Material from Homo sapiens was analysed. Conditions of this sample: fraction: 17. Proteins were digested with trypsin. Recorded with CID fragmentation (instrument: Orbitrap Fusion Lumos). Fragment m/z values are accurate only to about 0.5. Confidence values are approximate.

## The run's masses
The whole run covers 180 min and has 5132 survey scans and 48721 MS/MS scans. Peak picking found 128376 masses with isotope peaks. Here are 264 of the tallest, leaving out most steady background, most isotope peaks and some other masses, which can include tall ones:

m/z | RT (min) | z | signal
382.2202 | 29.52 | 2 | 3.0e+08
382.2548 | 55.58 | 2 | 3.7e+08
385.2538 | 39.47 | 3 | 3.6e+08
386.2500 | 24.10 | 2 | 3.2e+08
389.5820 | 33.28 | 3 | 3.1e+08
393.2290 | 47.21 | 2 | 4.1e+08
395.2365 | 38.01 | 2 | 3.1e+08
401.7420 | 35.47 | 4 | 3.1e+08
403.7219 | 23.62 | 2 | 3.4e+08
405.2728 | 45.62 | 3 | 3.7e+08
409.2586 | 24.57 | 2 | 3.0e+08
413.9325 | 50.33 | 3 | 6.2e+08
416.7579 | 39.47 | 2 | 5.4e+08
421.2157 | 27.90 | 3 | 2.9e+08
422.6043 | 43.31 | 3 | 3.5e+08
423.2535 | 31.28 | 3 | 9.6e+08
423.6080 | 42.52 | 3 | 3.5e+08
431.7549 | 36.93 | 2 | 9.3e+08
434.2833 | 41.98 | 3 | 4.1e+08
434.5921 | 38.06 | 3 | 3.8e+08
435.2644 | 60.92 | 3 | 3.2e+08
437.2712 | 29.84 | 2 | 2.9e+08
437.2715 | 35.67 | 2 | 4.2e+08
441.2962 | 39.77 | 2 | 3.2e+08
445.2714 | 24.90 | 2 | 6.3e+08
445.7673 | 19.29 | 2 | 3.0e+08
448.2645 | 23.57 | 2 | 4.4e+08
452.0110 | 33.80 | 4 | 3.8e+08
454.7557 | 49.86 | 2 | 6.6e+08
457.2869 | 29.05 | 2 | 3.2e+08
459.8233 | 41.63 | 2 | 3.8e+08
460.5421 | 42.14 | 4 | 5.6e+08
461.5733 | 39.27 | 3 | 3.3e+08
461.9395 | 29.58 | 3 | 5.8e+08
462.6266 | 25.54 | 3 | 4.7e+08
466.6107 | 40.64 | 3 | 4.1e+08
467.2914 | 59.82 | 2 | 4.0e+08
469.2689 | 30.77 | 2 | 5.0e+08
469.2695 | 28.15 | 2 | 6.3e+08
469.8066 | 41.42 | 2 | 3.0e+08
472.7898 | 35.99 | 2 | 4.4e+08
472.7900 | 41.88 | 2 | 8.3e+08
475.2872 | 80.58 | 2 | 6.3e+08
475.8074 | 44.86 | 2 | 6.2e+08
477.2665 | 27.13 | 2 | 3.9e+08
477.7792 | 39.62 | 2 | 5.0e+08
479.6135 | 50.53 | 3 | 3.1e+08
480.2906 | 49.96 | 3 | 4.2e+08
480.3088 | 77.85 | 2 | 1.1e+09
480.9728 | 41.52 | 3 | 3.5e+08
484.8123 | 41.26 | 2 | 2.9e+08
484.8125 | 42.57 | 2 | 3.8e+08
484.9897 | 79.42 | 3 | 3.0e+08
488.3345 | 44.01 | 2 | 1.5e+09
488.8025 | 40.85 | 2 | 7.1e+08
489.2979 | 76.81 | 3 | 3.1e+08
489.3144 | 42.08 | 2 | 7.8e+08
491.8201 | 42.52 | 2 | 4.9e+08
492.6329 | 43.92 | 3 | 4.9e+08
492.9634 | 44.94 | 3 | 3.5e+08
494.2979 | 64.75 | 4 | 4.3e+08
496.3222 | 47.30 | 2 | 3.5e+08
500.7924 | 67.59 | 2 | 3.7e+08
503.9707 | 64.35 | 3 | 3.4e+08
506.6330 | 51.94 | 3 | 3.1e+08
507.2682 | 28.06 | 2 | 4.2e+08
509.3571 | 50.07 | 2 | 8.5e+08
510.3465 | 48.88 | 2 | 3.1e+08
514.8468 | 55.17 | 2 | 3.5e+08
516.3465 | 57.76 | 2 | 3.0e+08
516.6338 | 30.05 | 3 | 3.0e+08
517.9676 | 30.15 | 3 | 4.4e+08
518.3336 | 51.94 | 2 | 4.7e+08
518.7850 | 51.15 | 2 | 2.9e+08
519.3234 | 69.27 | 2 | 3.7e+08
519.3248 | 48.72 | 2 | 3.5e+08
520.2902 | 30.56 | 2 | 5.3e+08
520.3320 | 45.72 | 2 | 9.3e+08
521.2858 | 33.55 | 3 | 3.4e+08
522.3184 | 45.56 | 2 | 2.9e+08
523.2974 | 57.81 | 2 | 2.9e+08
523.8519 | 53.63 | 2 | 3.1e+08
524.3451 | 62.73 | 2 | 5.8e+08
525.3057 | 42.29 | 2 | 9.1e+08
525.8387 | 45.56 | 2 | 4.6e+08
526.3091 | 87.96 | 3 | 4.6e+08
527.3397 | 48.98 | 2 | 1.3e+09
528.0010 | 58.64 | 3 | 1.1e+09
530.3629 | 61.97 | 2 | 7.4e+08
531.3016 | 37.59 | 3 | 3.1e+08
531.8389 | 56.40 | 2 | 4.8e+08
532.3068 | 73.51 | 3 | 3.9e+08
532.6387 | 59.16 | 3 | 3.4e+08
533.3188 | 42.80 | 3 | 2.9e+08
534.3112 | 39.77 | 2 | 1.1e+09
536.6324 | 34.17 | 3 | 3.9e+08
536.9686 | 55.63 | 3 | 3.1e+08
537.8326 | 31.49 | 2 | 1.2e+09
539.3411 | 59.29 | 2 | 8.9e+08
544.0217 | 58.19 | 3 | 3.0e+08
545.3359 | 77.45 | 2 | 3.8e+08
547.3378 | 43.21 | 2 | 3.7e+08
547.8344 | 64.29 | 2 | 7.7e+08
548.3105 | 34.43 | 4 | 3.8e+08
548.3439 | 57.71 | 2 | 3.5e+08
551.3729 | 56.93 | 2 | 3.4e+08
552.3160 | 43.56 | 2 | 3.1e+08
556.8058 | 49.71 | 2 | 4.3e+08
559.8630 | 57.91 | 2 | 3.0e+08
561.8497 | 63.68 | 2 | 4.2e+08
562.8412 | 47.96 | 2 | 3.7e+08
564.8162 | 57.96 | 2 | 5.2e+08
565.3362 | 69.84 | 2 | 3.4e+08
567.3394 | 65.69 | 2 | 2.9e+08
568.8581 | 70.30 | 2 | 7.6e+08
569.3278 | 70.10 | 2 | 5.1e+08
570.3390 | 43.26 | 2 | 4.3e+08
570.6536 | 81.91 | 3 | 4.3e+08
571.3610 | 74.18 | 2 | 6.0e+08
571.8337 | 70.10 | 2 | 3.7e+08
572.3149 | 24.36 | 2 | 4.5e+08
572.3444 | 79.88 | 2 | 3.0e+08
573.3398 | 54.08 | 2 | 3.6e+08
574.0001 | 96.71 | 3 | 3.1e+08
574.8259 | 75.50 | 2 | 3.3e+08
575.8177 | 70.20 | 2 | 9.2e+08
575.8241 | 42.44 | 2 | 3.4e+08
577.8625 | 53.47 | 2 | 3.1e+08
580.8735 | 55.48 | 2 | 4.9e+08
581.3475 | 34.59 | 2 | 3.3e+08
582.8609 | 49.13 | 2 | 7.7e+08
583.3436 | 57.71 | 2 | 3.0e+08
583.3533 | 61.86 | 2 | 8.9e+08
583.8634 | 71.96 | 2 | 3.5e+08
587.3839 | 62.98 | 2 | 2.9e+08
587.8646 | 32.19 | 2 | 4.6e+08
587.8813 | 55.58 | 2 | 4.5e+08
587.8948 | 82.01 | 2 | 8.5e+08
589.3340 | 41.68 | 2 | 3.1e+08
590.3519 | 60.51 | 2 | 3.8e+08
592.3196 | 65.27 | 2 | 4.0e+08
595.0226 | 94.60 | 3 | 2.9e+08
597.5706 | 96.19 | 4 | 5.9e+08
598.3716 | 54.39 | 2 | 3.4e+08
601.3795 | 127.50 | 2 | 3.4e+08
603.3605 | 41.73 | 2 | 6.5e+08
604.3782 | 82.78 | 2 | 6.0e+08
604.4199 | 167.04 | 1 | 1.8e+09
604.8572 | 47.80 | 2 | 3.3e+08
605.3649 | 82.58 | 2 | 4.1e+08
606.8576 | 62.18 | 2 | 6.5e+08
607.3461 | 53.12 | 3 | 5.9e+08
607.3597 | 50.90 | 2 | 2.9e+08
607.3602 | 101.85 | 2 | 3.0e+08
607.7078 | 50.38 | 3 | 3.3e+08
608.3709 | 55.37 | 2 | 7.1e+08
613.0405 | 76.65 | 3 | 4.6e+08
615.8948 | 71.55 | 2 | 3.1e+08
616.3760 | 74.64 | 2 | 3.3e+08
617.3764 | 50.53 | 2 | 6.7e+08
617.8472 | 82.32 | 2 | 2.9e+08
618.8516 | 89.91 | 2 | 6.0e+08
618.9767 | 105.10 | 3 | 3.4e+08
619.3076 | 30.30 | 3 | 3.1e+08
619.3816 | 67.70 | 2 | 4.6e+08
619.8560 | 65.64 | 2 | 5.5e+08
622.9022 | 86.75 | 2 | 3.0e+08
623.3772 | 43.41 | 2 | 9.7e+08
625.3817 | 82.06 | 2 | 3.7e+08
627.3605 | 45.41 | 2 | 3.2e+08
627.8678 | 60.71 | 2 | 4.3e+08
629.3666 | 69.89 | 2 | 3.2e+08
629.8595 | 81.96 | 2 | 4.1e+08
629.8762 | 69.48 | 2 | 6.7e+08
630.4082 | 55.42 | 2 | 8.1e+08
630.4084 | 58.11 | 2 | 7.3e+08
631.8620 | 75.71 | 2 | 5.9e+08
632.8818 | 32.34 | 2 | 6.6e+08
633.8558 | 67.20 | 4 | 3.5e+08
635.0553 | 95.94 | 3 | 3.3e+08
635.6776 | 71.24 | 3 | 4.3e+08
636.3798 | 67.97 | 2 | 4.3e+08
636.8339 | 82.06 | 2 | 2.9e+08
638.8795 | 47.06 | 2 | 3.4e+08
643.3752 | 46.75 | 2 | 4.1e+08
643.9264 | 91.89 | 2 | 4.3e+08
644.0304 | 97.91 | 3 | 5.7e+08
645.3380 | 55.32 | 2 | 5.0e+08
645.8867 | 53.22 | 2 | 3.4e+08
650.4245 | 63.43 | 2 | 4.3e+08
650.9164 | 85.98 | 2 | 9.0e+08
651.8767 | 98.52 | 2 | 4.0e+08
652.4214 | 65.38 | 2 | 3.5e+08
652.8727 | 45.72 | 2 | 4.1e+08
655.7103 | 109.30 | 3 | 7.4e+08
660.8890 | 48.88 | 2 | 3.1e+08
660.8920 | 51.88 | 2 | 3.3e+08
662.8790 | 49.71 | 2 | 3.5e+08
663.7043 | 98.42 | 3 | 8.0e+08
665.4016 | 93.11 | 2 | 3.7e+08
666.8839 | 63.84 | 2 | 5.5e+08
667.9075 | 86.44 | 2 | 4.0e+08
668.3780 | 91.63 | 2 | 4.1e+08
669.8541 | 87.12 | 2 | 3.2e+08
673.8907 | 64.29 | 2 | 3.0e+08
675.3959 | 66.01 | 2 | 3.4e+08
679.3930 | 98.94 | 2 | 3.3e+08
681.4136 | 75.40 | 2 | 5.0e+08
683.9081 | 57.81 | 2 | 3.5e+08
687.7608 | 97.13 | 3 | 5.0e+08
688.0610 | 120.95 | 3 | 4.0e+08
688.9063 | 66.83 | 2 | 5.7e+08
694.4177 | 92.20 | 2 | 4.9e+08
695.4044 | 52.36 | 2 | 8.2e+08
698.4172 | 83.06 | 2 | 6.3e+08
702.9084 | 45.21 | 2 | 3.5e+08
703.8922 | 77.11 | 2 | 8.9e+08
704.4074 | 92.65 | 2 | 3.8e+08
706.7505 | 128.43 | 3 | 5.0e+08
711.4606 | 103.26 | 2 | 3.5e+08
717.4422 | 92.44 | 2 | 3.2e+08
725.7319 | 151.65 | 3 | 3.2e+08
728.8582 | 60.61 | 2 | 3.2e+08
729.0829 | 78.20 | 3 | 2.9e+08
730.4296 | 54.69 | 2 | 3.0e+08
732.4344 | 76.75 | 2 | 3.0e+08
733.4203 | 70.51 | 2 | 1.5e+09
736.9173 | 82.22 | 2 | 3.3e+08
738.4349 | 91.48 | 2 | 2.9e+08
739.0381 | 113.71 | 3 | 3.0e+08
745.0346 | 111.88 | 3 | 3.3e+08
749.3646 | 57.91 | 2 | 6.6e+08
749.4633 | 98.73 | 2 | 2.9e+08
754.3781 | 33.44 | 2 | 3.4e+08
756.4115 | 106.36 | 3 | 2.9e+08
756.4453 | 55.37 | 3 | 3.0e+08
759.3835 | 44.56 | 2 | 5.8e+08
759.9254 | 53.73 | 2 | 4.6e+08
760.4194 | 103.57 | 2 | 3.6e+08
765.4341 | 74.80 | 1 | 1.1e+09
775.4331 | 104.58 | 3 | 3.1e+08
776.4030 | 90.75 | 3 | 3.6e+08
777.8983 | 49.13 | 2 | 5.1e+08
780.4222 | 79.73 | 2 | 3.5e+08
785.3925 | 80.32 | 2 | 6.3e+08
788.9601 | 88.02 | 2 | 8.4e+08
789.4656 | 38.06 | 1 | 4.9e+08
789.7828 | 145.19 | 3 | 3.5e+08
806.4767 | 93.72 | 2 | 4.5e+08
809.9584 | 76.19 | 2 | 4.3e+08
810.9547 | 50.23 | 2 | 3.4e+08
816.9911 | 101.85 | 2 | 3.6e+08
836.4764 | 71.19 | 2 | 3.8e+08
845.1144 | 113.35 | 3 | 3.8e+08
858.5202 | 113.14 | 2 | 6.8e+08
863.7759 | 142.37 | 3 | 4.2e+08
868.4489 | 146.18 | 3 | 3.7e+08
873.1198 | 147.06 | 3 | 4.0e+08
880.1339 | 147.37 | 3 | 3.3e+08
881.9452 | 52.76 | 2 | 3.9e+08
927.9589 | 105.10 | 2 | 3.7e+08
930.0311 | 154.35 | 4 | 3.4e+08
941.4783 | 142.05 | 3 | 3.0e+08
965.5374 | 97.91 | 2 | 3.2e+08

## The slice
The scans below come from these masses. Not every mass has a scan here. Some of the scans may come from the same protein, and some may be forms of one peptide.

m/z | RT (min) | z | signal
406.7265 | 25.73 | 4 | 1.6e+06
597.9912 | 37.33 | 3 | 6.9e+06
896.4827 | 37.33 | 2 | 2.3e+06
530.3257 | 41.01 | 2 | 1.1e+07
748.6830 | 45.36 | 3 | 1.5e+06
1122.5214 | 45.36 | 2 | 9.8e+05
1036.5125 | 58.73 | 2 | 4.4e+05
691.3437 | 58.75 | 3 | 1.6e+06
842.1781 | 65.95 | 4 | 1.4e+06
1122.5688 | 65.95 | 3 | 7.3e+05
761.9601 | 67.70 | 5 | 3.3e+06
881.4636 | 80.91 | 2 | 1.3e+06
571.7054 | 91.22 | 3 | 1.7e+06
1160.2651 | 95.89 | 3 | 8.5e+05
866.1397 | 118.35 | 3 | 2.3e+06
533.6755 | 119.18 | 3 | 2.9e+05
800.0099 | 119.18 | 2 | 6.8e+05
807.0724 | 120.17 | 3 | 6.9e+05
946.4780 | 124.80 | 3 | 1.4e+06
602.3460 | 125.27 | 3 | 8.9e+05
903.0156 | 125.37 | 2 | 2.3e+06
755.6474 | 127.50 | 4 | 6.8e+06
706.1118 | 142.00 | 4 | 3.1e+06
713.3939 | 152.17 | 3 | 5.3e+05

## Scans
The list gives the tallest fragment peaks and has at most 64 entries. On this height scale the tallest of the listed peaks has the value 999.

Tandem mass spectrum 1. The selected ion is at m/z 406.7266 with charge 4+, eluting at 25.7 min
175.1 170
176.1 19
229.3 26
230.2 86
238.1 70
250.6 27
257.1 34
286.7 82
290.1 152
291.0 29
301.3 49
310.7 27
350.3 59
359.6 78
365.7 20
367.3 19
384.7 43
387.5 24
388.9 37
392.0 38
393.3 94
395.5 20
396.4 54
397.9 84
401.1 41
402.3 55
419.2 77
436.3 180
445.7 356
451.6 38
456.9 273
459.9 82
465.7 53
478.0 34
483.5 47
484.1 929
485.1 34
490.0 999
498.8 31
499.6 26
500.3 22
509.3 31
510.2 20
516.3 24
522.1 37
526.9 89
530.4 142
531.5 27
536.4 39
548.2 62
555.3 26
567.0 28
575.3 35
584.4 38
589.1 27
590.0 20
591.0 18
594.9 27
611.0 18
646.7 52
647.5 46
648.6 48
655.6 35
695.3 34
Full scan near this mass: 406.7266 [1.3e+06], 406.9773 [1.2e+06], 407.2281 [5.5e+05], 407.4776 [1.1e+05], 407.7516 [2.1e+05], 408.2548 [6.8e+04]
Assigned peaks:
mz,ion
484.1,b(8)^3
445.7,b(7)^3
175.1,y(1)
290.1,y(2)
526.9,y(6)^2
286.7,b(3)^2
419.2,y(3)
548.2,y(4)
695.3,y(5)
555.3,b(3)-NH3
Best candidate: [TMT6plex]-ARDK[TMT6plex]FEEDR
P(correct): 0.99
From: Acetyl-CoA carboxylase 1 (ACACA, Q13085)

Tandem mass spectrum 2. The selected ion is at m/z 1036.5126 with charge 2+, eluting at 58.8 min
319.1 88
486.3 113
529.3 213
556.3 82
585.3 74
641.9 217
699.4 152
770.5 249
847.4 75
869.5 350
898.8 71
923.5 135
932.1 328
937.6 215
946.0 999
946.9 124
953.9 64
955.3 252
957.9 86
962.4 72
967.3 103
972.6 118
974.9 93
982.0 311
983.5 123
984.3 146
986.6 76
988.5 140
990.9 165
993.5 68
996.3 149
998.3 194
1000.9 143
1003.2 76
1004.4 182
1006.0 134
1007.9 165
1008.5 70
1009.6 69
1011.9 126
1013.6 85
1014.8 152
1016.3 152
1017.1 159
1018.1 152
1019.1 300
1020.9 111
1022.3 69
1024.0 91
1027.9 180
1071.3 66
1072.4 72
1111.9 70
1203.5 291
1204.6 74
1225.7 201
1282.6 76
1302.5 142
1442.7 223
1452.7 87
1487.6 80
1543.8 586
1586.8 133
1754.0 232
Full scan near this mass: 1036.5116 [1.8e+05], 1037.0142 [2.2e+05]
Assigned peaks:
mz,ion
946.0,b(16)^2
1543.8,b(13)
869.5,b(7)
1203.5,y(10)
770.5,b(6)
1754.0,b(15)
1442.7,b(12)
529.3,y(4)
1225.7,b(10)
699.4,b(5)
1302.5,y(11)
1586.8,y(14)
983.5,b(8)
486.3,b(3)
319.1,y(2)
1487.6,y(13)
1282.6,b(11)
847.4,y(7)
585.3,b(4)
1204.6,y(10) 13C
1072.4,y(9)-NH3
1071.3,y(9)-H2O
Best candidate: [TMT6plex]-GAQVNAVNQNGC[Carbamidomethyl]TPLHY
P(correct): 0.99
From: 26S proteasome non-ATPase regulatory subunit 10 (PSMD10, O75832)

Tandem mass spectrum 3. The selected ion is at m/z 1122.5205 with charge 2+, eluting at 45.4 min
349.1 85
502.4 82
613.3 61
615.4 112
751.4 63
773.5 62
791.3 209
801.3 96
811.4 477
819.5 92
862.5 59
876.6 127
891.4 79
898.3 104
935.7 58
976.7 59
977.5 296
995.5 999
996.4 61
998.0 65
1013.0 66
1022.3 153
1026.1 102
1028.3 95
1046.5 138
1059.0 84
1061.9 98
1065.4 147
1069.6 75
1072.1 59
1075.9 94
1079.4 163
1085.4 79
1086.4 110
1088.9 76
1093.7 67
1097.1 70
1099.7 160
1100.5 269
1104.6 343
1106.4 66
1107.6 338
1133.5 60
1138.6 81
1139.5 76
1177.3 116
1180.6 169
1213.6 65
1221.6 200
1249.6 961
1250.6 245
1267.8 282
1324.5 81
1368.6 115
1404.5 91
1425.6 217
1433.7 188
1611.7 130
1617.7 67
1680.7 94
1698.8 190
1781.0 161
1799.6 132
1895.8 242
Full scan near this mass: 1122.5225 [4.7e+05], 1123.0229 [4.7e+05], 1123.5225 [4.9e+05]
Assigned peaks:
mz,ion
995.5,y(9)
1249.6,b(11)
811.4,y(7)
1104.6,b(10)-NH3
977.5,b(8)
1895.8,b(17)
1425.6,y(14)
1221.6,a(11)
1698.8,y(16)
1433.7,b(13)
1180.6,y(11)
1781.0,b(16)
1046.5,b(9)-H2O
1611.7,y(15)
876.6,b(7)
1368.6,y(13)
615.4,b(5)-H2O
898.3,y(8)
801.3,b(6)-H2O
1680.7,y(16)-H2O
819.5,b(6)
349.1,y(3)
891.4,y(17)-H2O^2
1617.7,b(15)
1093.7,a(10)
1106.4,y(10)-NH3
996.4,y(9) 13C
Best candidate: [TMT6plex]-GGTTSWGTSGQPSPSYDSSR
P(correct): 0.99
From: Transcription factor 12 (TCF12, Q99081)

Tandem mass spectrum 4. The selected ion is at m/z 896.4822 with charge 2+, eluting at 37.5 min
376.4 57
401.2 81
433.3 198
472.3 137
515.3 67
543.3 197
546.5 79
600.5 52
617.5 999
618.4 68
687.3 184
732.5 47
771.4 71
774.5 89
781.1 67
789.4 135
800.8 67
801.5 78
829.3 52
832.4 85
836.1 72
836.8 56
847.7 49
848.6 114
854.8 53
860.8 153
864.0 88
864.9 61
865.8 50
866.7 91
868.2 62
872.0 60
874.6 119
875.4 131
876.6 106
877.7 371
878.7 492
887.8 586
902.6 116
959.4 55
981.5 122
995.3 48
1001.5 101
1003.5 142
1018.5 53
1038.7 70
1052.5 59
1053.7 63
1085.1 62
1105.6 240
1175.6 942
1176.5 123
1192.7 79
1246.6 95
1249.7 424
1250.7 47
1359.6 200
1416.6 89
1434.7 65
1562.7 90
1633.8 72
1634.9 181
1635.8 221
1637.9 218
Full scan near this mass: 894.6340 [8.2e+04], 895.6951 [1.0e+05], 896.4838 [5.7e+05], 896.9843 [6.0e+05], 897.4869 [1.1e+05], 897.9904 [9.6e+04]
Assigned peaks:
mz,ion
617.5,y(4)
1175.6,b(11)
887.8,p-H2O^2
1249.7,y(11)
1105.6,y(9)
1359.6,b(13)
433.3,y(2)
543.3,b(4)
687.3,b(6)
1003.5,b(9)
472.3,b(3)
789.4,y(6)
1176.5,b(11) 13C
902.6,b(8)
1001.5,y(8)-NH3
1246.6,b(12)
1416.6,b(14)
774.5,b(7)
401.2,b(2)
546.5,y(3)
1192.7,y(10)
771.4,y(6)-H2O
618.4,y(4) 13C
515.3,a(4)
376.4,y(1)
1018.5,y(8)
732.5,y(5)
1250.7,y(11) 13C
Best candidate: [TMT6plex]-GNAAGSSQTGDALGK[TMT6plex]
P(correct): 0.99
From: Transcription factor 12 (TCF12, Q99081)

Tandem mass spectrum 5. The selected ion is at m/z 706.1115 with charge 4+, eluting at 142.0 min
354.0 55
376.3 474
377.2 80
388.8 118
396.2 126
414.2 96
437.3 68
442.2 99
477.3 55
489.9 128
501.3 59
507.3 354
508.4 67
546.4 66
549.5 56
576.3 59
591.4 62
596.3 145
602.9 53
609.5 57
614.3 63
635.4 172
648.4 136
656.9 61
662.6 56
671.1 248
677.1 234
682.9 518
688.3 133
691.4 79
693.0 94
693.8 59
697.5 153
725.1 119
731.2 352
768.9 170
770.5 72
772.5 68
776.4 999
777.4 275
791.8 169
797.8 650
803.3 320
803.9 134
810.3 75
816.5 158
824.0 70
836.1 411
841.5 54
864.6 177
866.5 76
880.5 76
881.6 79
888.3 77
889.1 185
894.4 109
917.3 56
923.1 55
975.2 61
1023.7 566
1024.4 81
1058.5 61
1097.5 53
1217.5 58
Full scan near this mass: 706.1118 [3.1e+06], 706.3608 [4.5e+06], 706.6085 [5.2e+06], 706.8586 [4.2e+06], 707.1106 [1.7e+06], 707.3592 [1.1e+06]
Assigned peaks:
mz,ion
776.4,b(5)
1023.7,y(18)^2
376.3,y(1)
507.3,y(2)
731.2,b(12)^2
803.3,y(13)^2
777.4,b(5) 13C
889.1,y(15)^2
635.4,y(3)
688.3,y(4)-H2O or b(4)-NH3
388.8,b(5)^2
377.2,y(1) 13C
824.0,b(14)^2
508.4,y(2) 13C
1058.5,b(19)^2
975.2,y(17)^2
576.3,b(3)
1217.5,b(10)
Best candidate: [TMT6plex]-VSC[Carbamidomethyl]EAPGDGDPFQGLLSGVAQMK[TMT6plex]
P(correct): 0.90
From: EKC/KEOPS complex subunit GON7 (GON7, Q9BXV9)

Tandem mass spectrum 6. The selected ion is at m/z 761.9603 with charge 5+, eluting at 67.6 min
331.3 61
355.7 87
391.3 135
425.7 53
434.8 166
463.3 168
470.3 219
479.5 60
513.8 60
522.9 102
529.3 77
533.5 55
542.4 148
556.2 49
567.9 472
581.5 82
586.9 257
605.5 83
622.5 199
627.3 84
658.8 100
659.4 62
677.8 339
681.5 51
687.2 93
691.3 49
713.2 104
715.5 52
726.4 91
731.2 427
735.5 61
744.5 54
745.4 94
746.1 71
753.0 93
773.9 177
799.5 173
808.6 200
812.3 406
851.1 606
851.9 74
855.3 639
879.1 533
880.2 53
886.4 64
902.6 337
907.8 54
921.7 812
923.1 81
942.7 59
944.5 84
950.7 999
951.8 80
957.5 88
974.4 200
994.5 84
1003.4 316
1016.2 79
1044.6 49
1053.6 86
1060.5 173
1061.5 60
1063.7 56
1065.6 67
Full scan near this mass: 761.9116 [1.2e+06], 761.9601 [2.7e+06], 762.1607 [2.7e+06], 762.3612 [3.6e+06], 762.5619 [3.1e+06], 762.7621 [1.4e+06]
Assigned peaks:
mz,ion
950.7,y(24)^3
921.7,y(23)^3
855.3,y(20)^3
851.1,y(12)^2
879.1,y(21)^3
731.2,y(16)^3
812.3,y(19)^3
902.6,y(22)^3
1003.4,y(26)^3
974.4,y(25)^3
808.6,b(17)^2
773.9,y(18)^3
799.5,b(7)
1060.5,y(28)^3
745.4,y(10)^2
957.5,b(9)
1053.6,b(21)^2
627.3,b(5)
1016.2,y(15)^2
886.4,b(8)
331.3,b(1)
556.2,b(4)
1044.6,b(10)
Best candidate: [TMT6plex]-TPGAATASASGAAEDGAC[Carbamidomethyl]GC[Carbamidomethyl]LPNPGTFEEC[Carbamidomethyl]HRK[TMT6plex]
P(correct): 0.99
From: Mitochondrial import receptor subunit TOM40 homolog (TOMM40, O96008)

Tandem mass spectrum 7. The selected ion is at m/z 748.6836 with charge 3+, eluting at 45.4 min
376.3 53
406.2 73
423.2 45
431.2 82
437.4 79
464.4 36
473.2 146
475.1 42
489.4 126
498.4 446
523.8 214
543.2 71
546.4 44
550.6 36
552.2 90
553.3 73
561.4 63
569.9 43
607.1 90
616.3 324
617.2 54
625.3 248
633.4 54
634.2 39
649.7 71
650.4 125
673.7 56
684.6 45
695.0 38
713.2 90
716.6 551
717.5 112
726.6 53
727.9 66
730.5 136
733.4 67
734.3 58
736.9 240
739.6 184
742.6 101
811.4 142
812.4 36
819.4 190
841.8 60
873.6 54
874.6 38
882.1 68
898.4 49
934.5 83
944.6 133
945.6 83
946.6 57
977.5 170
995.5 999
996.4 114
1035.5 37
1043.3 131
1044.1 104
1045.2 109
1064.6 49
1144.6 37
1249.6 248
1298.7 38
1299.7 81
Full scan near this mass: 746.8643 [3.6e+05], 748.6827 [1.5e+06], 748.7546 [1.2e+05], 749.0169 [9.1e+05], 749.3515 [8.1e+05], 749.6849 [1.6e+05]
The same neutral mass as scan 3, at another charge and at about the same time. The peaks in common include that scan's b(6), b(8), b(11), y(7), y(8) and y(9).
Assigned peaks:
mz,ion
995.5,y(9)
498.4,y(9)^2
616.3,b(11)-H2O^2
625.3,b(11)^2 or y(12)-H2O^2
1249.6,b(11)
819.4,b(6)
977.5,b(8)
811.4,y(7)
489.4,b(8)^2 or y(9)-H2O^2
996.4,y(9) 13C
742.6,p-H2O^3
713.2,y(14)^2
552.2,b(10)-H2O^2
406.2,y(7)^2
561.4,b(10)^2
633.4,b(5)
1064.6,b(9)
898.4,y(8)
546.4,b(4)
1035.5,b(19)^2
812.4,y(7) 13C
Best candidate: [TMT6plex]-GGTTSWGTSGQPSPSYDSSR
P(correct): 0.99
From: Transcription factor 12 (TCF12, Q99081)

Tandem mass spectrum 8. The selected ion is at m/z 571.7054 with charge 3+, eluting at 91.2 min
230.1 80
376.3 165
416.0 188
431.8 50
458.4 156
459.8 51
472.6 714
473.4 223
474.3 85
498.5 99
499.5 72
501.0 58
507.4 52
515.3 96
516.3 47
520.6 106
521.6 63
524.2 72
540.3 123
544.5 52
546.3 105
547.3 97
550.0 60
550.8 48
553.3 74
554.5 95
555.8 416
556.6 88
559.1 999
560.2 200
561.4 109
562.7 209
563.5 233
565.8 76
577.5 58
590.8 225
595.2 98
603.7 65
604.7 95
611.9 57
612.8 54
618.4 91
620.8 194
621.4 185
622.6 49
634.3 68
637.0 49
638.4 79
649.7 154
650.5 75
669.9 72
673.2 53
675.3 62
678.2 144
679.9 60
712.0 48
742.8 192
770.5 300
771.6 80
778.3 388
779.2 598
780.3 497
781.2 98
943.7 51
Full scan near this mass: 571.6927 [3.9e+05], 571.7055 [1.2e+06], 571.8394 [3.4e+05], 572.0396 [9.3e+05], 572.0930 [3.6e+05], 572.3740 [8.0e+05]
Assigned peaks:
mz,ion
472.6,b(4)^2
770.5,y(5)
620.8,y(7)^2 or b(7)^2
416.0,b(3)^2
376.3,y(1)
649.7,y(8)^2
771.6,y(5) 13C
577.5,b(6)^2
943.7,b(4)
Best candidate: [TMT6plex]-WGK[TMT6plex]LPLSPK[TMT6plex]
P(correct): 0.99
From: Calpain-7 (CAPN7, Q9Y6W3)

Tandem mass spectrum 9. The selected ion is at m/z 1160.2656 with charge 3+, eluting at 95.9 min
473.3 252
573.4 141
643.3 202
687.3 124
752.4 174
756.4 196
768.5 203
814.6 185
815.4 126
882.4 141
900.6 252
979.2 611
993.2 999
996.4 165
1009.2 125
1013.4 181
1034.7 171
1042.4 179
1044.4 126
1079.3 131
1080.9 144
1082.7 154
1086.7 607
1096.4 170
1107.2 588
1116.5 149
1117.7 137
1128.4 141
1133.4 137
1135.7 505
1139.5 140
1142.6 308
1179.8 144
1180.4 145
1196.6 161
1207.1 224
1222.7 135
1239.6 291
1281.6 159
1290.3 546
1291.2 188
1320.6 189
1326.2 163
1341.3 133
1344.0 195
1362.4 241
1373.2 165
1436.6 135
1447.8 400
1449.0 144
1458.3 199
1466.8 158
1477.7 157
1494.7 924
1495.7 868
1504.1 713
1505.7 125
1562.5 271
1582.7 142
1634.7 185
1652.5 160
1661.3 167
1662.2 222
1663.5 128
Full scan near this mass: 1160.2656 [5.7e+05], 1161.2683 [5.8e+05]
Assigned peaks:
mz,ion
993.2,b(16)^2
1494.7,y(14)
1495.7,y(14) 13C
1504.1,y(28)^2
1290.3,y(23)^2
1142.6,y(20)^2
1239.6,y(11)
473.3,b(2)
900.6,b(7)
1362.4,y(25)^2
643.3,b(4)
756.4,b(5)
814.6,b(15)^2
1042.4,y(18)^2
1196.6,b(10)
1466.8,b(13)-NH3
1477.7,y(14)-NH3
882.4,b(7)-H2O
1436.6,b(24)^2
Best candidate: [TMT6plex]-QDLGLGSPAQLSSSGK[TMT6plex]PGTAYYSFSATSSR
P(correct): 0.90
From: Transcription factor 12 (TCF12, Q99081)

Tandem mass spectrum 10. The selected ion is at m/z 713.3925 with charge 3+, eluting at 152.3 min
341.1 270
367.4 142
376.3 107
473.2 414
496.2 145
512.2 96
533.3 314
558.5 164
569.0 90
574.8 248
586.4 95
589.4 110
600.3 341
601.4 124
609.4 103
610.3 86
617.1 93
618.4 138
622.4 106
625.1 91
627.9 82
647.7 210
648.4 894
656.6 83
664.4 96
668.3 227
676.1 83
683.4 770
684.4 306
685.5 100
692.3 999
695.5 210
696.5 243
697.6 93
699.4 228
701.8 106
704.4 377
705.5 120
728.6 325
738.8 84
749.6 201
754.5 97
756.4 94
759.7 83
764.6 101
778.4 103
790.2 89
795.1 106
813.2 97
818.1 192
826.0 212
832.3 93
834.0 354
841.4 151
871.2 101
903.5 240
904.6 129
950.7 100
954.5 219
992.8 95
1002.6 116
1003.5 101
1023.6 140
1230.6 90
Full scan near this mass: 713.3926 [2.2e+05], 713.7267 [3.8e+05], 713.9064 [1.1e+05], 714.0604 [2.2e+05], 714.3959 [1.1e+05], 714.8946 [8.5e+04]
Assigned peaks:
mz,ion
692.3,b(10)^2
683.4,b(4)
473.2,b(2)
728.6,y(12)^2
684.4,b(4) 13C
903.5,y(7)
558.5,y(9)^2
496.2,y(4)
1023.6,b(7)
618.4,b(9)^2
904.6,y(7) 13C
1002.6,y(8)
609.4,y(5)
756.4,y(6)
1230.6,y(10)
569.0,b(8)^2
Best candidate: [TMT6plex]-QDPLPQDLVM[Oxidation]FLHALR
P(correct): 0.99
From: Pseudouridylate synthase RPUSD2 (RPUSD2, Q8IZ73)

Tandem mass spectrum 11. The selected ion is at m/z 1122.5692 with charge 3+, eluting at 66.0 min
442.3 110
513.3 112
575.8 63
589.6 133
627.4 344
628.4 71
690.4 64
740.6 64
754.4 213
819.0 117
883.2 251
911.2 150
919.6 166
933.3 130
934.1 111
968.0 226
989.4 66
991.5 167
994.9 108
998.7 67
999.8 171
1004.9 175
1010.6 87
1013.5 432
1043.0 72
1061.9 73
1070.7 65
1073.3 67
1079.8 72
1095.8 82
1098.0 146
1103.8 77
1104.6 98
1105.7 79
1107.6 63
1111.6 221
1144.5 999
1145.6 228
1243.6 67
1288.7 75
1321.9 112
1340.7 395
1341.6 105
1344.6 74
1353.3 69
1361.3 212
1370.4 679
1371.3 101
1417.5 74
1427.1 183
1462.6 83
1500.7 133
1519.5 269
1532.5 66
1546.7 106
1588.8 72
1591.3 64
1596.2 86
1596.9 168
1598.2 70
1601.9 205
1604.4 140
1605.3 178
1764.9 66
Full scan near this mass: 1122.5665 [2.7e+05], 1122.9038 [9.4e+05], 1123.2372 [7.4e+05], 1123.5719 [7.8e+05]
Assigned peaks:
mz,ion
1144.5,y(9)
1370.4,y(21)^2
1013.5,b(14)^2 or y(24)^3
1340.7,y(11)
627.4,b(4)
1519.5,y(24)^2
883.2,b(12)^2
1145.6,y(9) 13C
1111.6,b(16)^2
754.4,b(10)^2
1361.3,y(21)-H2O^2
1601.9,y(13)
1427.1,y(22)^2
919.6,y(7)
1500.7,y(12)
819.0,b(11)^2
513.3,b(3)
1321.9,y(20)^2
442.3,b(2)
994.9,y(16)^2
1546.7,b(23)^2
1341.6,y(11) 13C
1596.2,b(24)^2
1462.6,y(23)^2
1288.7,b(19)^2
628.4,b(4) 13C
1353.3,b(20)^2
1243.6,y(10)
Best candidate: [TMT6plex]-VIANPPK[TMT6plex]AEEEQTC[Carbamidomethyl]PVPQEEEEEVR
P(correct): 0.99
From: Adiponectin receptor protein 1 (ADIPOR1, Q96A54)

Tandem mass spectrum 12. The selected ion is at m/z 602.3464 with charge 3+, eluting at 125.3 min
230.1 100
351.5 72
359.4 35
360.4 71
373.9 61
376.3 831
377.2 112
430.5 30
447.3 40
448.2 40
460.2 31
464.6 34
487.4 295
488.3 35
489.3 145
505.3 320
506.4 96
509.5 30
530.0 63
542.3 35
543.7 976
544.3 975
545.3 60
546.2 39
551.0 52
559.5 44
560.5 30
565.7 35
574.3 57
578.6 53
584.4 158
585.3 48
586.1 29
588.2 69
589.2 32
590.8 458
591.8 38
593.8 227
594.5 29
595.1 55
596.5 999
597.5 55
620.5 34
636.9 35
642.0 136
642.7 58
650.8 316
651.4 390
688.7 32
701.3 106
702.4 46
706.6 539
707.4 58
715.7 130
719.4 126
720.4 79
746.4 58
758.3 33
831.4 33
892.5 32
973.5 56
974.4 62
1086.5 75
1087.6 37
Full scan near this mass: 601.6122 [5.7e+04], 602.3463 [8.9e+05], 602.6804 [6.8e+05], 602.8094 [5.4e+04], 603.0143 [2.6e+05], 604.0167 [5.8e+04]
Assigned peaks:
mz,ion
596.5,p-H2O^3
543.7,b(7)^2
376.3,y(1)
706.6,b(10)-H2O^2
505.3,y(2)
650.8,b(9)^2
487.4,b(6)^2 or y(2)-H2O
642.0,b(9)-H2O^2
715.7,b(10)^2
719.4,y(4)
377.2,y(1) 13C
701.3,y(4)-H2O
506.4,y(2) 13C
1086.5,b(7)
746.4,b(4)
973.5,b(6)
1087.6,b(7) 13C
Best candidate: [TMT6plex]-ENC[Carbamidomethyl]ILNLLTEK[TMT6plex]
P(correct): 0.99
From: Nitric oxide-associated protein 1 (NOA1, Q8NC60)

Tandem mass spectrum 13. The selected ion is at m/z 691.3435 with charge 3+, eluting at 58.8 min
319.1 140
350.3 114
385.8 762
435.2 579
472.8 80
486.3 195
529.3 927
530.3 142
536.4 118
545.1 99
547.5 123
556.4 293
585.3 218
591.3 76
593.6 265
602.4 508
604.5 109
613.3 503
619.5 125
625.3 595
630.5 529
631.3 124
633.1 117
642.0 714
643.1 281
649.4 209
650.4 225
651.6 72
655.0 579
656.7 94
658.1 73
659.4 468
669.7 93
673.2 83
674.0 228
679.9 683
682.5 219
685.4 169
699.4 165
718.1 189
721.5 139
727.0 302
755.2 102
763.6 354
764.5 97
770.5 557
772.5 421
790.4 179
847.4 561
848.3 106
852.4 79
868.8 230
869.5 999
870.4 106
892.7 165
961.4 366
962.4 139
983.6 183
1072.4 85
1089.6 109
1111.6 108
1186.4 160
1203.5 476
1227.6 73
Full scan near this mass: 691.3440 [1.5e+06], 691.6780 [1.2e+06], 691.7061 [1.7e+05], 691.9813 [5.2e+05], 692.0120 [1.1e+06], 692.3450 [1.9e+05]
The same neutral mass as scan 2, in a different charge state and at about the same time. Recurring here: that scan's b(5), b(6), b(7), b(8), y(2), y(4), y(7) and y(10).
Assigned peaks:
mz,ion
869.5,b(7)
529.3,y(4)
642.0,b(11)^2
847.4,y(7)
770.5,b(6)
630.5,y(5)
602.4,y(10)^2
613.3,b(10)^2
1203.5,y(10)
772.5,b(13)^2
961.4,y(8)
763.6,b(13)-H2O^2
556.4,b(9)^2
585.3,b(4)
486.3,b(3)
983.6,b(8)
790.4,y(6)
685.4,p-H2O^3
699.4,b(5)
530.3,y(4) 13C
319.1,y(2)
962.4,y(8) 13C
547.5,b(9)-H2O^2
536.4,y(9)-H2O^2
604.5,b(10)-H2O^2
1089.6,y(9)
1111.6,b(9)
870.4,b(7) 13C
848.3,y(7) 13C
545.1,y(9)^2
852.4,b(7)-NH3
Best candidate: [TMT6plex]-GAQVNAVNQNGC[Carbamidomethyl]TPLHY
P(correct): 0.99
From: 26S proteasome non-ATPase regulatory subunit 10 (PSMD10, O75832)

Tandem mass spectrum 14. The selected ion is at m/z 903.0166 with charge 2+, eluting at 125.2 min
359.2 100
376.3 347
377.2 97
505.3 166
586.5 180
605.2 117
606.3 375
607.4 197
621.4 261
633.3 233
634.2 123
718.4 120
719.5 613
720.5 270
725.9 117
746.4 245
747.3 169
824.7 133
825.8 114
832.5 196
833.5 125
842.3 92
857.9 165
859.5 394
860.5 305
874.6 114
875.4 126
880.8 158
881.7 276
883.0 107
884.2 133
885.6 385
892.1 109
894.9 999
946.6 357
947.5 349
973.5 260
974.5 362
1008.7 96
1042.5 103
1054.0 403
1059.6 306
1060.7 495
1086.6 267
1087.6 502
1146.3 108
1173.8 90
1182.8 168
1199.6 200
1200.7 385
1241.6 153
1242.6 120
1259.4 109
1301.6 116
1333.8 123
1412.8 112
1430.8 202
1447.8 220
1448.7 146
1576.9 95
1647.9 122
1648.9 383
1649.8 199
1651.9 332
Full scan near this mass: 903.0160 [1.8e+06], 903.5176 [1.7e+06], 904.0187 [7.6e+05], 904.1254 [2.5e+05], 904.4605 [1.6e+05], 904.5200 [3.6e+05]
Same neutral mass as scan 12, in a different charge state and at about the same time. Shared peaks include that scan's b(4), b(6), b(7), y(1), y(2) and y(4).
Assigned peaks:
mz,ion
894.9,p-NH3^2
719.5,y(4)
859.5,b(5)
606.3,y(3)
946.6,y(6)
376.3,y(1)
1059.6,y(7)
720.5,y(4) 13C
1086.6,b(7)
973.5,b(6)
746.4,b(4)
633.3,b(3)
1199.6,b(8)
607.4,y(3) 13C
832.5,y(5)
505.3,y(2)
833.5,y(5) 13C
634.2,b(3) 13C
718.4,a(4)
605.2,a(3)
1412.8,b(10)-NH3
359.2,b(1)
377.2,y(1) 13C
Best candidate: [TMT6plex]-ENC[Carbamidomethyl]ILNLLTEK[TMT6plex]
P(correct): 0.99
From: Nitric oxide-associated protein 1 (NOA1, Q8NC60)

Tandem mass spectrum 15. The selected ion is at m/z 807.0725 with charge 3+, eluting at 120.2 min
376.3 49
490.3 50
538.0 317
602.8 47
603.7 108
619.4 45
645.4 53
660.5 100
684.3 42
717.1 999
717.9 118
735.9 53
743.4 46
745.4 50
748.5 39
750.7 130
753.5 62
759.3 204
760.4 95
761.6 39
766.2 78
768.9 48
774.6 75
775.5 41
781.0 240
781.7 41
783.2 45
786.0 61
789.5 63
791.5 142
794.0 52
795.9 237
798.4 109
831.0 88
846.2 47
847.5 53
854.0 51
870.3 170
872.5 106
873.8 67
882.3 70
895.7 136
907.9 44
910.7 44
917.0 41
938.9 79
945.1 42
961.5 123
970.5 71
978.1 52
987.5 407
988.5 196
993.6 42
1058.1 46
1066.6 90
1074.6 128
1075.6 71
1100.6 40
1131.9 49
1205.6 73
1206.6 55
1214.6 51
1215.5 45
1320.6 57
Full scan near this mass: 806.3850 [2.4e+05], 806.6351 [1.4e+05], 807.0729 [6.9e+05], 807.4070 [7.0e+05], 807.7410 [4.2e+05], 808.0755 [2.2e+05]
Assigned peaks:
mz,ion
717.1,b(10)^2
987.5,y(8)
538.0,b(7)^2
759.3,y(6)
988.5,y(8) 13C
1074.6,b(7)
961.5,b(6)
872.5,y(7)
660.5,b(9)^2
760.4,y(6) 13C
1066.6,b(16)^2
831.0,b(12)^2
774.6,b(11)^2
1205.6,b(8)
970.5,y(8)-NH3
1075.6,b(7) 13C
1206.6,b(8) 13C
847.5,b(5)
645.4,y(5)
1214.6,y(10)
1215.5,y(10) 13C
945.1,b(14)^2
684.3,b(4)
1100.6,y(9)
Best candidate: [TMT6plex]-WGPNYNLMNIDINNNELR
P(correct): 0.99
From: Outer kinetochore KNL1 complex subunit KNL1 (KNL1, Q8NG31)

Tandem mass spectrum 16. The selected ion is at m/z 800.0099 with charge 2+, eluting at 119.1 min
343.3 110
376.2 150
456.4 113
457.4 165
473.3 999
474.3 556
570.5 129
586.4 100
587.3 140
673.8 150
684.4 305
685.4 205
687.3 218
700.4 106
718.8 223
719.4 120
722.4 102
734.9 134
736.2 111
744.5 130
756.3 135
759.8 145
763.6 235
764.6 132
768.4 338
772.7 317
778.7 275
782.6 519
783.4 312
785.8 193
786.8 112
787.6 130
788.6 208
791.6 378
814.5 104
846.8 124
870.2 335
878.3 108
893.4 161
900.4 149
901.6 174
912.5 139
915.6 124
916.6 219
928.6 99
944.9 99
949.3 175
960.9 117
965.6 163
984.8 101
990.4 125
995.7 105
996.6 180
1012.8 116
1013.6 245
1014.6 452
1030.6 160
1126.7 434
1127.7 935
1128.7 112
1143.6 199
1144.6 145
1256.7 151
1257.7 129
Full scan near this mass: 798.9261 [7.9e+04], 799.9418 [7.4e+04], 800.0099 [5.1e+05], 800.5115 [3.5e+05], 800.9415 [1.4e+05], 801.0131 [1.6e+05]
Assigned peaks:
mz,ion
473.3,y(2)
1126.7,b(8)
684.4,b(4)
1013.6,b(7)
1143.6,y(8)
1030.6,y(7)
1256.7,y(9)
376.2,y(1)
1144.6,y(8) 13C
1257.7,y(9) 13C
915.6,y(6)
456.4,b(2)
343.3,b(1)
995.7,b(7)-H2O
586.4,y(3)
Best candidate: [TMT6plex]-IILDESIIPK[TMT6plex]
P(correct): 0.99
From: BTB/POZ domain-containing protein 7 (BTBD7, Q9P203)

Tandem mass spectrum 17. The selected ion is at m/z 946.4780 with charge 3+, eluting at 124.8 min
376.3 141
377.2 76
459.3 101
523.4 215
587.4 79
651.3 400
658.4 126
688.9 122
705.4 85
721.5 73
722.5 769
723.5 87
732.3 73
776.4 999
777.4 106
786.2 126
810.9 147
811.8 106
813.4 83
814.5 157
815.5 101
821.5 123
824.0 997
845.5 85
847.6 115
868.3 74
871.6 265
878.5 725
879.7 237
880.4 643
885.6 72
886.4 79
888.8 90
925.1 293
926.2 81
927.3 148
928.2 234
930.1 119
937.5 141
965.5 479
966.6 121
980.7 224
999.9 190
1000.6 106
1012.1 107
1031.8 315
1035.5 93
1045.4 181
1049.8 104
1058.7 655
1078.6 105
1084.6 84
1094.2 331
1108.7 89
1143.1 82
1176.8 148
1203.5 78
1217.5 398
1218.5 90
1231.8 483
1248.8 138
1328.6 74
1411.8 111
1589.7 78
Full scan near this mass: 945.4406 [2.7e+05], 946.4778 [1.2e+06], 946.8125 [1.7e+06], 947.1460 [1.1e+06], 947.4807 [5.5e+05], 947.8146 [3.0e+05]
Compared with scan 5, the neutral mass is about 16.00 Da heavier. The peaks in common include that scan's b(5), b(10), b(14)^2, b(19)^2 and y(1). Moved by the same mass, divided by the ion's charge: that scan's y(2) to 523.4, y(3) to 651.3, y(13)^2 to 810.9, y(18)^2 to 1031.8.
Assigned peaks:
mz,ion
776.4,b(5)
824.0,b(14)^2
722.5,y(4)
878.5,y(6)
1058.7,b(19)^2
880.4,b(15)^2
1231.8,b(22)^2
965.5,y(7)
651.3,y(3)
1217.5,b(10)
1094.2,b(20)^2
1031.8,y(18)^2
871.6,b(15)-H2O^2
980.7,b(17)^2
523.4,y(2)
1045.4,b(8)
810.9,y(13)^2
376.3,y(1)
1248.8,y(10)
821.5,y(5)
688.9,y(11)^2
966.6,y(7) 13C
777.4,b(5) 13C
1078.6,y(8)
1218.5,b(10) 13C
723.5,y(4) 13C
705.4,b(4)
587.4,y(9)-H2O^2
1589.7,b(13)
868.3,y(14)^2
Best candidate: [TMT6plex]-VSC[Carbamidomethyl]EAPGDGDPFQGLLSGVAQM[Oxidation]K[TMT6plex]
P(correct): 0.99
From: EKC/KEOPS complex subunit GON7 (GON7, Q9BXV9)

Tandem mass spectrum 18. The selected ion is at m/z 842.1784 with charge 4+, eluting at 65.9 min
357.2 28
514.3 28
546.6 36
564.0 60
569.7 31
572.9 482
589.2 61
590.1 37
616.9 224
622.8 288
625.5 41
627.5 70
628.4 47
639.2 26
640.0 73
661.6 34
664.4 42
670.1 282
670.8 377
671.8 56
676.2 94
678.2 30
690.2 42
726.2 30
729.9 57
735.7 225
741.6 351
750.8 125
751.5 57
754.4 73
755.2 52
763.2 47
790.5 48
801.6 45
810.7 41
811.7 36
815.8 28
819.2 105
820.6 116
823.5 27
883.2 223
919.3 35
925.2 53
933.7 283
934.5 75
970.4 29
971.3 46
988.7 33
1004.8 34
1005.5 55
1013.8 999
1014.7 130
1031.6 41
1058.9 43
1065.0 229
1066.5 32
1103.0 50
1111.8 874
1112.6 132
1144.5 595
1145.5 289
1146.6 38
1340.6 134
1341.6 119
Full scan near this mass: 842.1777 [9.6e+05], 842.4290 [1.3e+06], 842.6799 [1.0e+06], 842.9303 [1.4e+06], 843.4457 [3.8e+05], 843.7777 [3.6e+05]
The same neutral mass as scan 11, at another charge and at about the same time. The peaks in common include that scan's b(4), b(11)^2, b(12)^2, b(16)^2, y(7), y(9) and y(11).
Assigned peaks:
mz,ion
1013.8,b(14)^2
1111.8,b(16)^2
1144.5,y(9)
572.9,y(9)^2
670.8,y(11)^2
1145.5,y(9) 13C
933.7,b(13)^2
883.2,b(12)^2
1340.6,y(11)
750.8,y(12)^2
1341.6,y(11) 13C
819.2,b(11)^2
627.5,b(4)
790.5,y(6)
801.6,y(13)^2
1058.9,y(17)^2
625.5,b(8)^2
919.3,y(7)
514.3,y(4)-H2O
Best candidate: [TMT6plex]-VIANPPK[TMT6plex]AEEEQTC[Carbamidomethyl]PVPQEEEEEVR
P(correct): 0.99
From: Adiponectin receptor protein 1 (ADIPOR1, Q96A54)

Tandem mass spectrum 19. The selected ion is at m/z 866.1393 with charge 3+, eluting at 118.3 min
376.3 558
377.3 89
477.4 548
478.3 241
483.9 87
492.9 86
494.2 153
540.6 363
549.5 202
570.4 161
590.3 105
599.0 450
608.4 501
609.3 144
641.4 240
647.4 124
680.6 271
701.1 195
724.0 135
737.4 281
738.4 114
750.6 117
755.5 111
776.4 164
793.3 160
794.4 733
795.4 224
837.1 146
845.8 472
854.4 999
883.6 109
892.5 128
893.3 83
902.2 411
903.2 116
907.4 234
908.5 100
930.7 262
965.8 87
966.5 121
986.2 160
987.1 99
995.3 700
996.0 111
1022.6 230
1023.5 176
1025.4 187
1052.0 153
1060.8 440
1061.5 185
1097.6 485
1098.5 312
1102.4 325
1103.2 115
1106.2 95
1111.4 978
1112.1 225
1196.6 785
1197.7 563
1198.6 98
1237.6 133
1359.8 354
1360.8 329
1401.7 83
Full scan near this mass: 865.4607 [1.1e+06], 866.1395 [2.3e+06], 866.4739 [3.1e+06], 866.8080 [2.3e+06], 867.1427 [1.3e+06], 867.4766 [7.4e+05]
Assigned peaks:
mz,ion
1111.4,b(18)^2
1196.6,b(9)
794.4,y(5)
995.3,b(16)^2
1197.7,b(9) 13C
376.3,y(1)
477.4,y(2)
608.4,y(3)
1097.6,b(8)
845.8,b(13)^2
599.0,b(9)^2
1060.8,b(17)^2
902.2,b(14)^2
1359.8,b(10)
1360.8,b(10) 13C
1098.5,b(8) 13C
737.4,y(4)
680.6,b(10)^2
930.7,b(15)^2
478.3,y(2) 13C
641.4,b(4)
907.4,y(6)
1022.6,y(7)
795.4,y(5) 13C
701.1,y(10)^2
1023.5,y(7) 13C
776.4,y(5)-H2O
570.4,b(3)
986.2,b(16)-H2O^2
609.3,y(3) 13C
724.0,b(11)^2
1237.6,y(9)
966.5,b(7)-H2O
750.6,y(11)^2
755.5,b(5)
883.6,b(6)
908.5,y(6) 13C
377.3,y(1) 13C
Best candidate: [TMT6plex]-NLLANQTLVYSQDLGEMTK[TMT6plex]
P(correct): 0.99
From: Outer kinetochore KNL1 complex subunit KNL1 (KNL1, Q8NG31)

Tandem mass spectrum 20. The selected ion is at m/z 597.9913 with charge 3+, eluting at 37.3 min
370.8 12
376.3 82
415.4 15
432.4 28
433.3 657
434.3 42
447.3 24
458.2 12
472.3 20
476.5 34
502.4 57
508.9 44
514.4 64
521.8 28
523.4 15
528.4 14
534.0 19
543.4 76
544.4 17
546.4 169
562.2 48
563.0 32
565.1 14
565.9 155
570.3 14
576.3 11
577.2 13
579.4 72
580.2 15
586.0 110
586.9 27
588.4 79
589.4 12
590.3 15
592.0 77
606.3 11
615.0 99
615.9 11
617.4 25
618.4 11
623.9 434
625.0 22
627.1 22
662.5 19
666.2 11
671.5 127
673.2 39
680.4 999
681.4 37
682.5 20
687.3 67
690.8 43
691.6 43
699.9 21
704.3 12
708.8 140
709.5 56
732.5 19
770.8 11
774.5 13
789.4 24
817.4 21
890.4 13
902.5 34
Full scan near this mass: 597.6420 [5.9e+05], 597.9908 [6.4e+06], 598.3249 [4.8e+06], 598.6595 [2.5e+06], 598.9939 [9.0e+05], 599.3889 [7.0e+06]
Same neutral mass as scan 4, at another charge and at about the same time. Recurring here: scan 4's b(4), b(6), b(8), y(1), y(2), y(3), y(4) and y(6).
Assigned peaks:
mz,ion
680.4,b(13)^2
433.3,y(2)
623.9,b(12)^2
546.4,y(3)
708.8,b(14)^2
671.5,b(13)-H2O^2
615.0,b(12)-H2O^2
376.3,y(1)
543.4,b(4)
687.3,b(6)
502.4,b(9)^2
434.3,y(2) 13C
902.5,b(8)
617.4,y(4)
789.4,y(6)
544.4,b(4) 13C
618.4,y(4) 13C
Best candidate: [TMT6plex]-GNAAGSSQTGDALGK[TMT6plex]
P(correct): 0.99
From: Transcription factor 12 (TCF12, Q99081)

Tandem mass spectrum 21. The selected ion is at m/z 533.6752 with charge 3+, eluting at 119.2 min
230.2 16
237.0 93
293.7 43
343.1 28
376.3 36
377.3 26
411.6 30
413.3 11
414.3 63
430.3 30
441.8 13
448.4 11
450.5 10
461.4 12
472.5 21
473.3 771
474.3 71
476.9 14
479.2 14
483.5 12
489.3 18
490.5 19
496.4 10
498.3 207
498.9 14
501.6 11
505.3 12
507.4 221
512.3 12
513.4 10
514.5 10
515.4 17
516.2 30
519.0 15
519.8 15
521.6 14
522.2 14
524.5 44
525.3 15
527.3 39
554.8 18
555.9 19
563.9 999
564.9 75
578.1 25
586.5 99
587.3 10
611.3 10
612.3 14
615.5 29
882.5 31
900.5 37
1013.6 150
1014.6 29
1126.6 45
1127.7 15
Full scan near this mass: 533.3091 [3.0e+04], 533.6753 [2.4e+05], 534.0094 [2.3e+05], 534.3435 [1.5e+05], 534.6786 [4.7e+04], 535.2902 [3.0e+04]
The same neutral mass as scan 16, in a different charge state and at about the same time. The peaks in common include that scan's b(7), b(8), y(1), y(2) and y(3).
Assigned peaks:
mz,ion
563.9,b(8)^2
473.3,y(2)
507.4,b(7)^2
498.3,b(7)-H2O^2
1013.6,b(7)
586.5,y(3)
237.0,y(2)^2
474.3,y(2) 13C
1126.6,b(8)
293.7,y(3)^2
900.5,b(6)
376.3,y(1)
882.5,b(6)-H2O
1014.6,b(7) 13C
1127.7,b(8) 13C
587.3,y(3) 13C
Best candidate: [TMT6plex]-IILDESIIPK[TMT6plex]
P(correct): 0.98
From: BTB/POZ domain-containing protein 7 (BTBD7, Q9P203)

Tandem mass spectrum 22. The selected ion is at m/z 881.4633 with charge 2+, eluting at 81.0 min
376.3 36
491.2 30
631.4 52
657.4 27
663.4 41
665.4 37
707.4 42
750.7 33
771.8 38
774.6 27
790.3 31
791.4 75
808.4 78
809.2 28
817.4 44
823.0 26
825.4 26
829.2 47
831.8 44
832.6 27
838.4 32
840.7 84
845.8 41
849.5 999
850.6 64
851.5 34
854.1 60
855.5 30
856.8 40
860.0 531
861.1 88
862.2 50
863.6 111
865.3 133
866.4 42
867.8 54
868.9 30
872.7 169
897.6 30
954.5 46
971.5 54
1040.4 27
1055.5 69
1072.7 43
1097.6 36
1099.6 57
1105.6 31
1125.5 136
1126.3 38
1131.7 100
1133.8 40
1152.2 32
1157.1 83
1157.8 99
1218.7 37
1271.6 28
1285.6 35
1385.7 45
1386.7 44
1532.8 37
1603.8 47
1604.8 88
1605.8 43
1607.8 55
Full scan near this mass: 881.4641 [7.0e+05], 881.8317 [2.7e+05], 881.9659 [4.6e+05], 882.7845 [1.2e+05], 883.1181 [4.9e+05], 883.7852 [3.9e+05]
Assigned peaks:
mz,ion
872.7,p-H2O^2
808.4,b(5)
1055.5,y(6)
1099.6,b(7)
971.5,b(6)
1385.7,y(9)
707.4,b(4)
663.4,y(3)
376.3,y(1)
1285.6,b(8)
790.3,b(5)-H2O
491.2,b(2)
1271.6,y(8)
Best candidate: [TMT6plex]-FNSETYQWTK[TMT6plex]
P(correct): 0.90
From: Ectoderm-neural cortex protein 1 (ENC1, O14682)

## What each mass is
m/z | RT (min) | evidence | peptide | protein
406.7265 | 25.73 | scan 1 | [TMT6plex]-ARDK[TMT6plex]FEEDR | ACACA
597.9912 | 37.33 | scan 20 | [TMT6plex]-GNAAGSSQTGDALGK[TMT6plex] | TCF12
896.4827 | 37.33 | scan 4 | [TMT6plex]-GNAAGSSQTGDALGK[TMT6plex] | TCF12
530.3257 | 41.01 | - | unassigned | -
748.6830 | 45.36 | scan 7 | [TMT6plex]-GGTTSWGTSGQPSPSYDSSR | TCF12
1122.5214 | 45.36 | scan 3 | [TMT6plex]-GGTTSWGTSGQPSPSYDSSR | TCF12
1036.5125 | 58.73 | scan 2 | [TMT6plex]-GAQVNAVNQNGC[Carbamidomethyl]TPLHY | PSMD10
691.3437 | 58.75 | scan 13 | [TMT6plex]-GAQVNAVNQNGC[Carbamidomethyl]TPLHY | PSMD10
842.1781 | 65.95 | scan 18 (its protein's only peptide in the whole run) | [TMT6plex]-VIANPPK[TMT6plex]AEEEQTC[Carbamidomethyl]PVPQEEEEEVR | ADIPOR1 (rests on one peptide)
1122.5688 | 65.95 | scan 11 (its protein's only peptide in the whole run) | [TMT6plex]-VIANPPK[TMT6plex]AEEEQTC[Carbamidomethyl]PVPQEEEEEVR | ADIPOR1 (rests on one peptide)
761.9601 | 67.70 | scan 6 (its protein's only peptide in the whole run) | [TMT6plex]-TPGAATASASGAAEDGAC[Carbamidomethyl]GC[Carbamidomethyl]LPNPGTFEEC[Carbamidomethyl]HRK[TMT6plex] | TOMM40 (rests on one peptide)
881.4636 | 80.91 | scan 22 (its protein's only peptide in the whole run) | [TMT6plex]-FNSETYQWTK[TMT6plex] | ENC1 (rests on one peptide)
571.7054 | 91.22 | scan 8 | [TMT6plex]-WGK[TMT6plex]LPLSPK[TMT6plex] | CAPN7
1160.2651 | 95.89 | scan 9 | [TMT6plex]-QDLGLGSPAQLSSSGK[TMT6plex]PGTAYYSFSATSSR | TCF12
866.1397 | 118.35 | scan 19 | [TMT6plex]-NLLANQTLVYSQDLGEMTK[TMT6plex] | KNL1
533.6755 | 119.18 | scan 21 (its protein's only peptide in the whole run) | [TMT6plex]-IILDESIIPK[TMT6plex] | BTBD7 (rests on one peptide)
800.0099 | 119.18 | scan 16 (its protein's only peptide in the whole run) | [TMT6plex]-IILDESIIPK[TMT6plex] | BTBD7 (rests on one peptide)
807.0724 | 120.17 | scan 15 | [TMT6plex]-WGPNYNLMNIDINNNELR | KNL1
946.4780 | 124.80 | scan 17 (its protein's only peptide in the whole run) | [TMT6plex]-VSC[Carbamidomethyl]EAPGDGDPFQGLLSGVAQM[Oxidation]K[TMT6plex] | GON7 (rests on one peptide)
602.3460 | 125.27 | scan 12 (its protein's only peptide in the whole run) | [TMT6plex]-ENC[Carbamidomethyl]ILNLLTEK[TMT6plex] | NOA1 (rests on one peptide)
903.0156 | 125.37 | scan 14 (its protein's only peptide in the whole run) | [TMT6plex]-ENC[Carbamidomethyl]ILNLLTEK[TMT6plex] | NOA1 (rests on one peptide)
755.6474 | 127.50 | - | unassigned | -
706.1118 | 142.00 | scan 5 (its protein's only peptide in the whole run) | [TMT6plex]-VSC[Carbamidomethyl]EAPGDGDPFQGLLSGVAQMK[TMT6plex] | GON7 (rests on one peptide)
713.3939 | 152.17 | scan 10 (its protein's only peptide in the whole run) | [TMT6plex]-QDPLPQDLVM[Oxidation]FLHALR | RPUSD2 (rests on one peptide)

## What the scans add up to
- Scans 3, 4, 7, 9 and 20: 3 peptides of Transcription factor 12 (TCF12, Q99081). These scans cover residues 55-74, 136-165 and 327-341 of its 682 residues.
- Scans 15 and 19: 2 peptides of Outer kinetochore KNL1 complex subunit KNL1 (KNL1, Q8NG31). These scans cover residues 1423-1441 and 2249-2266 of its 2342 residues.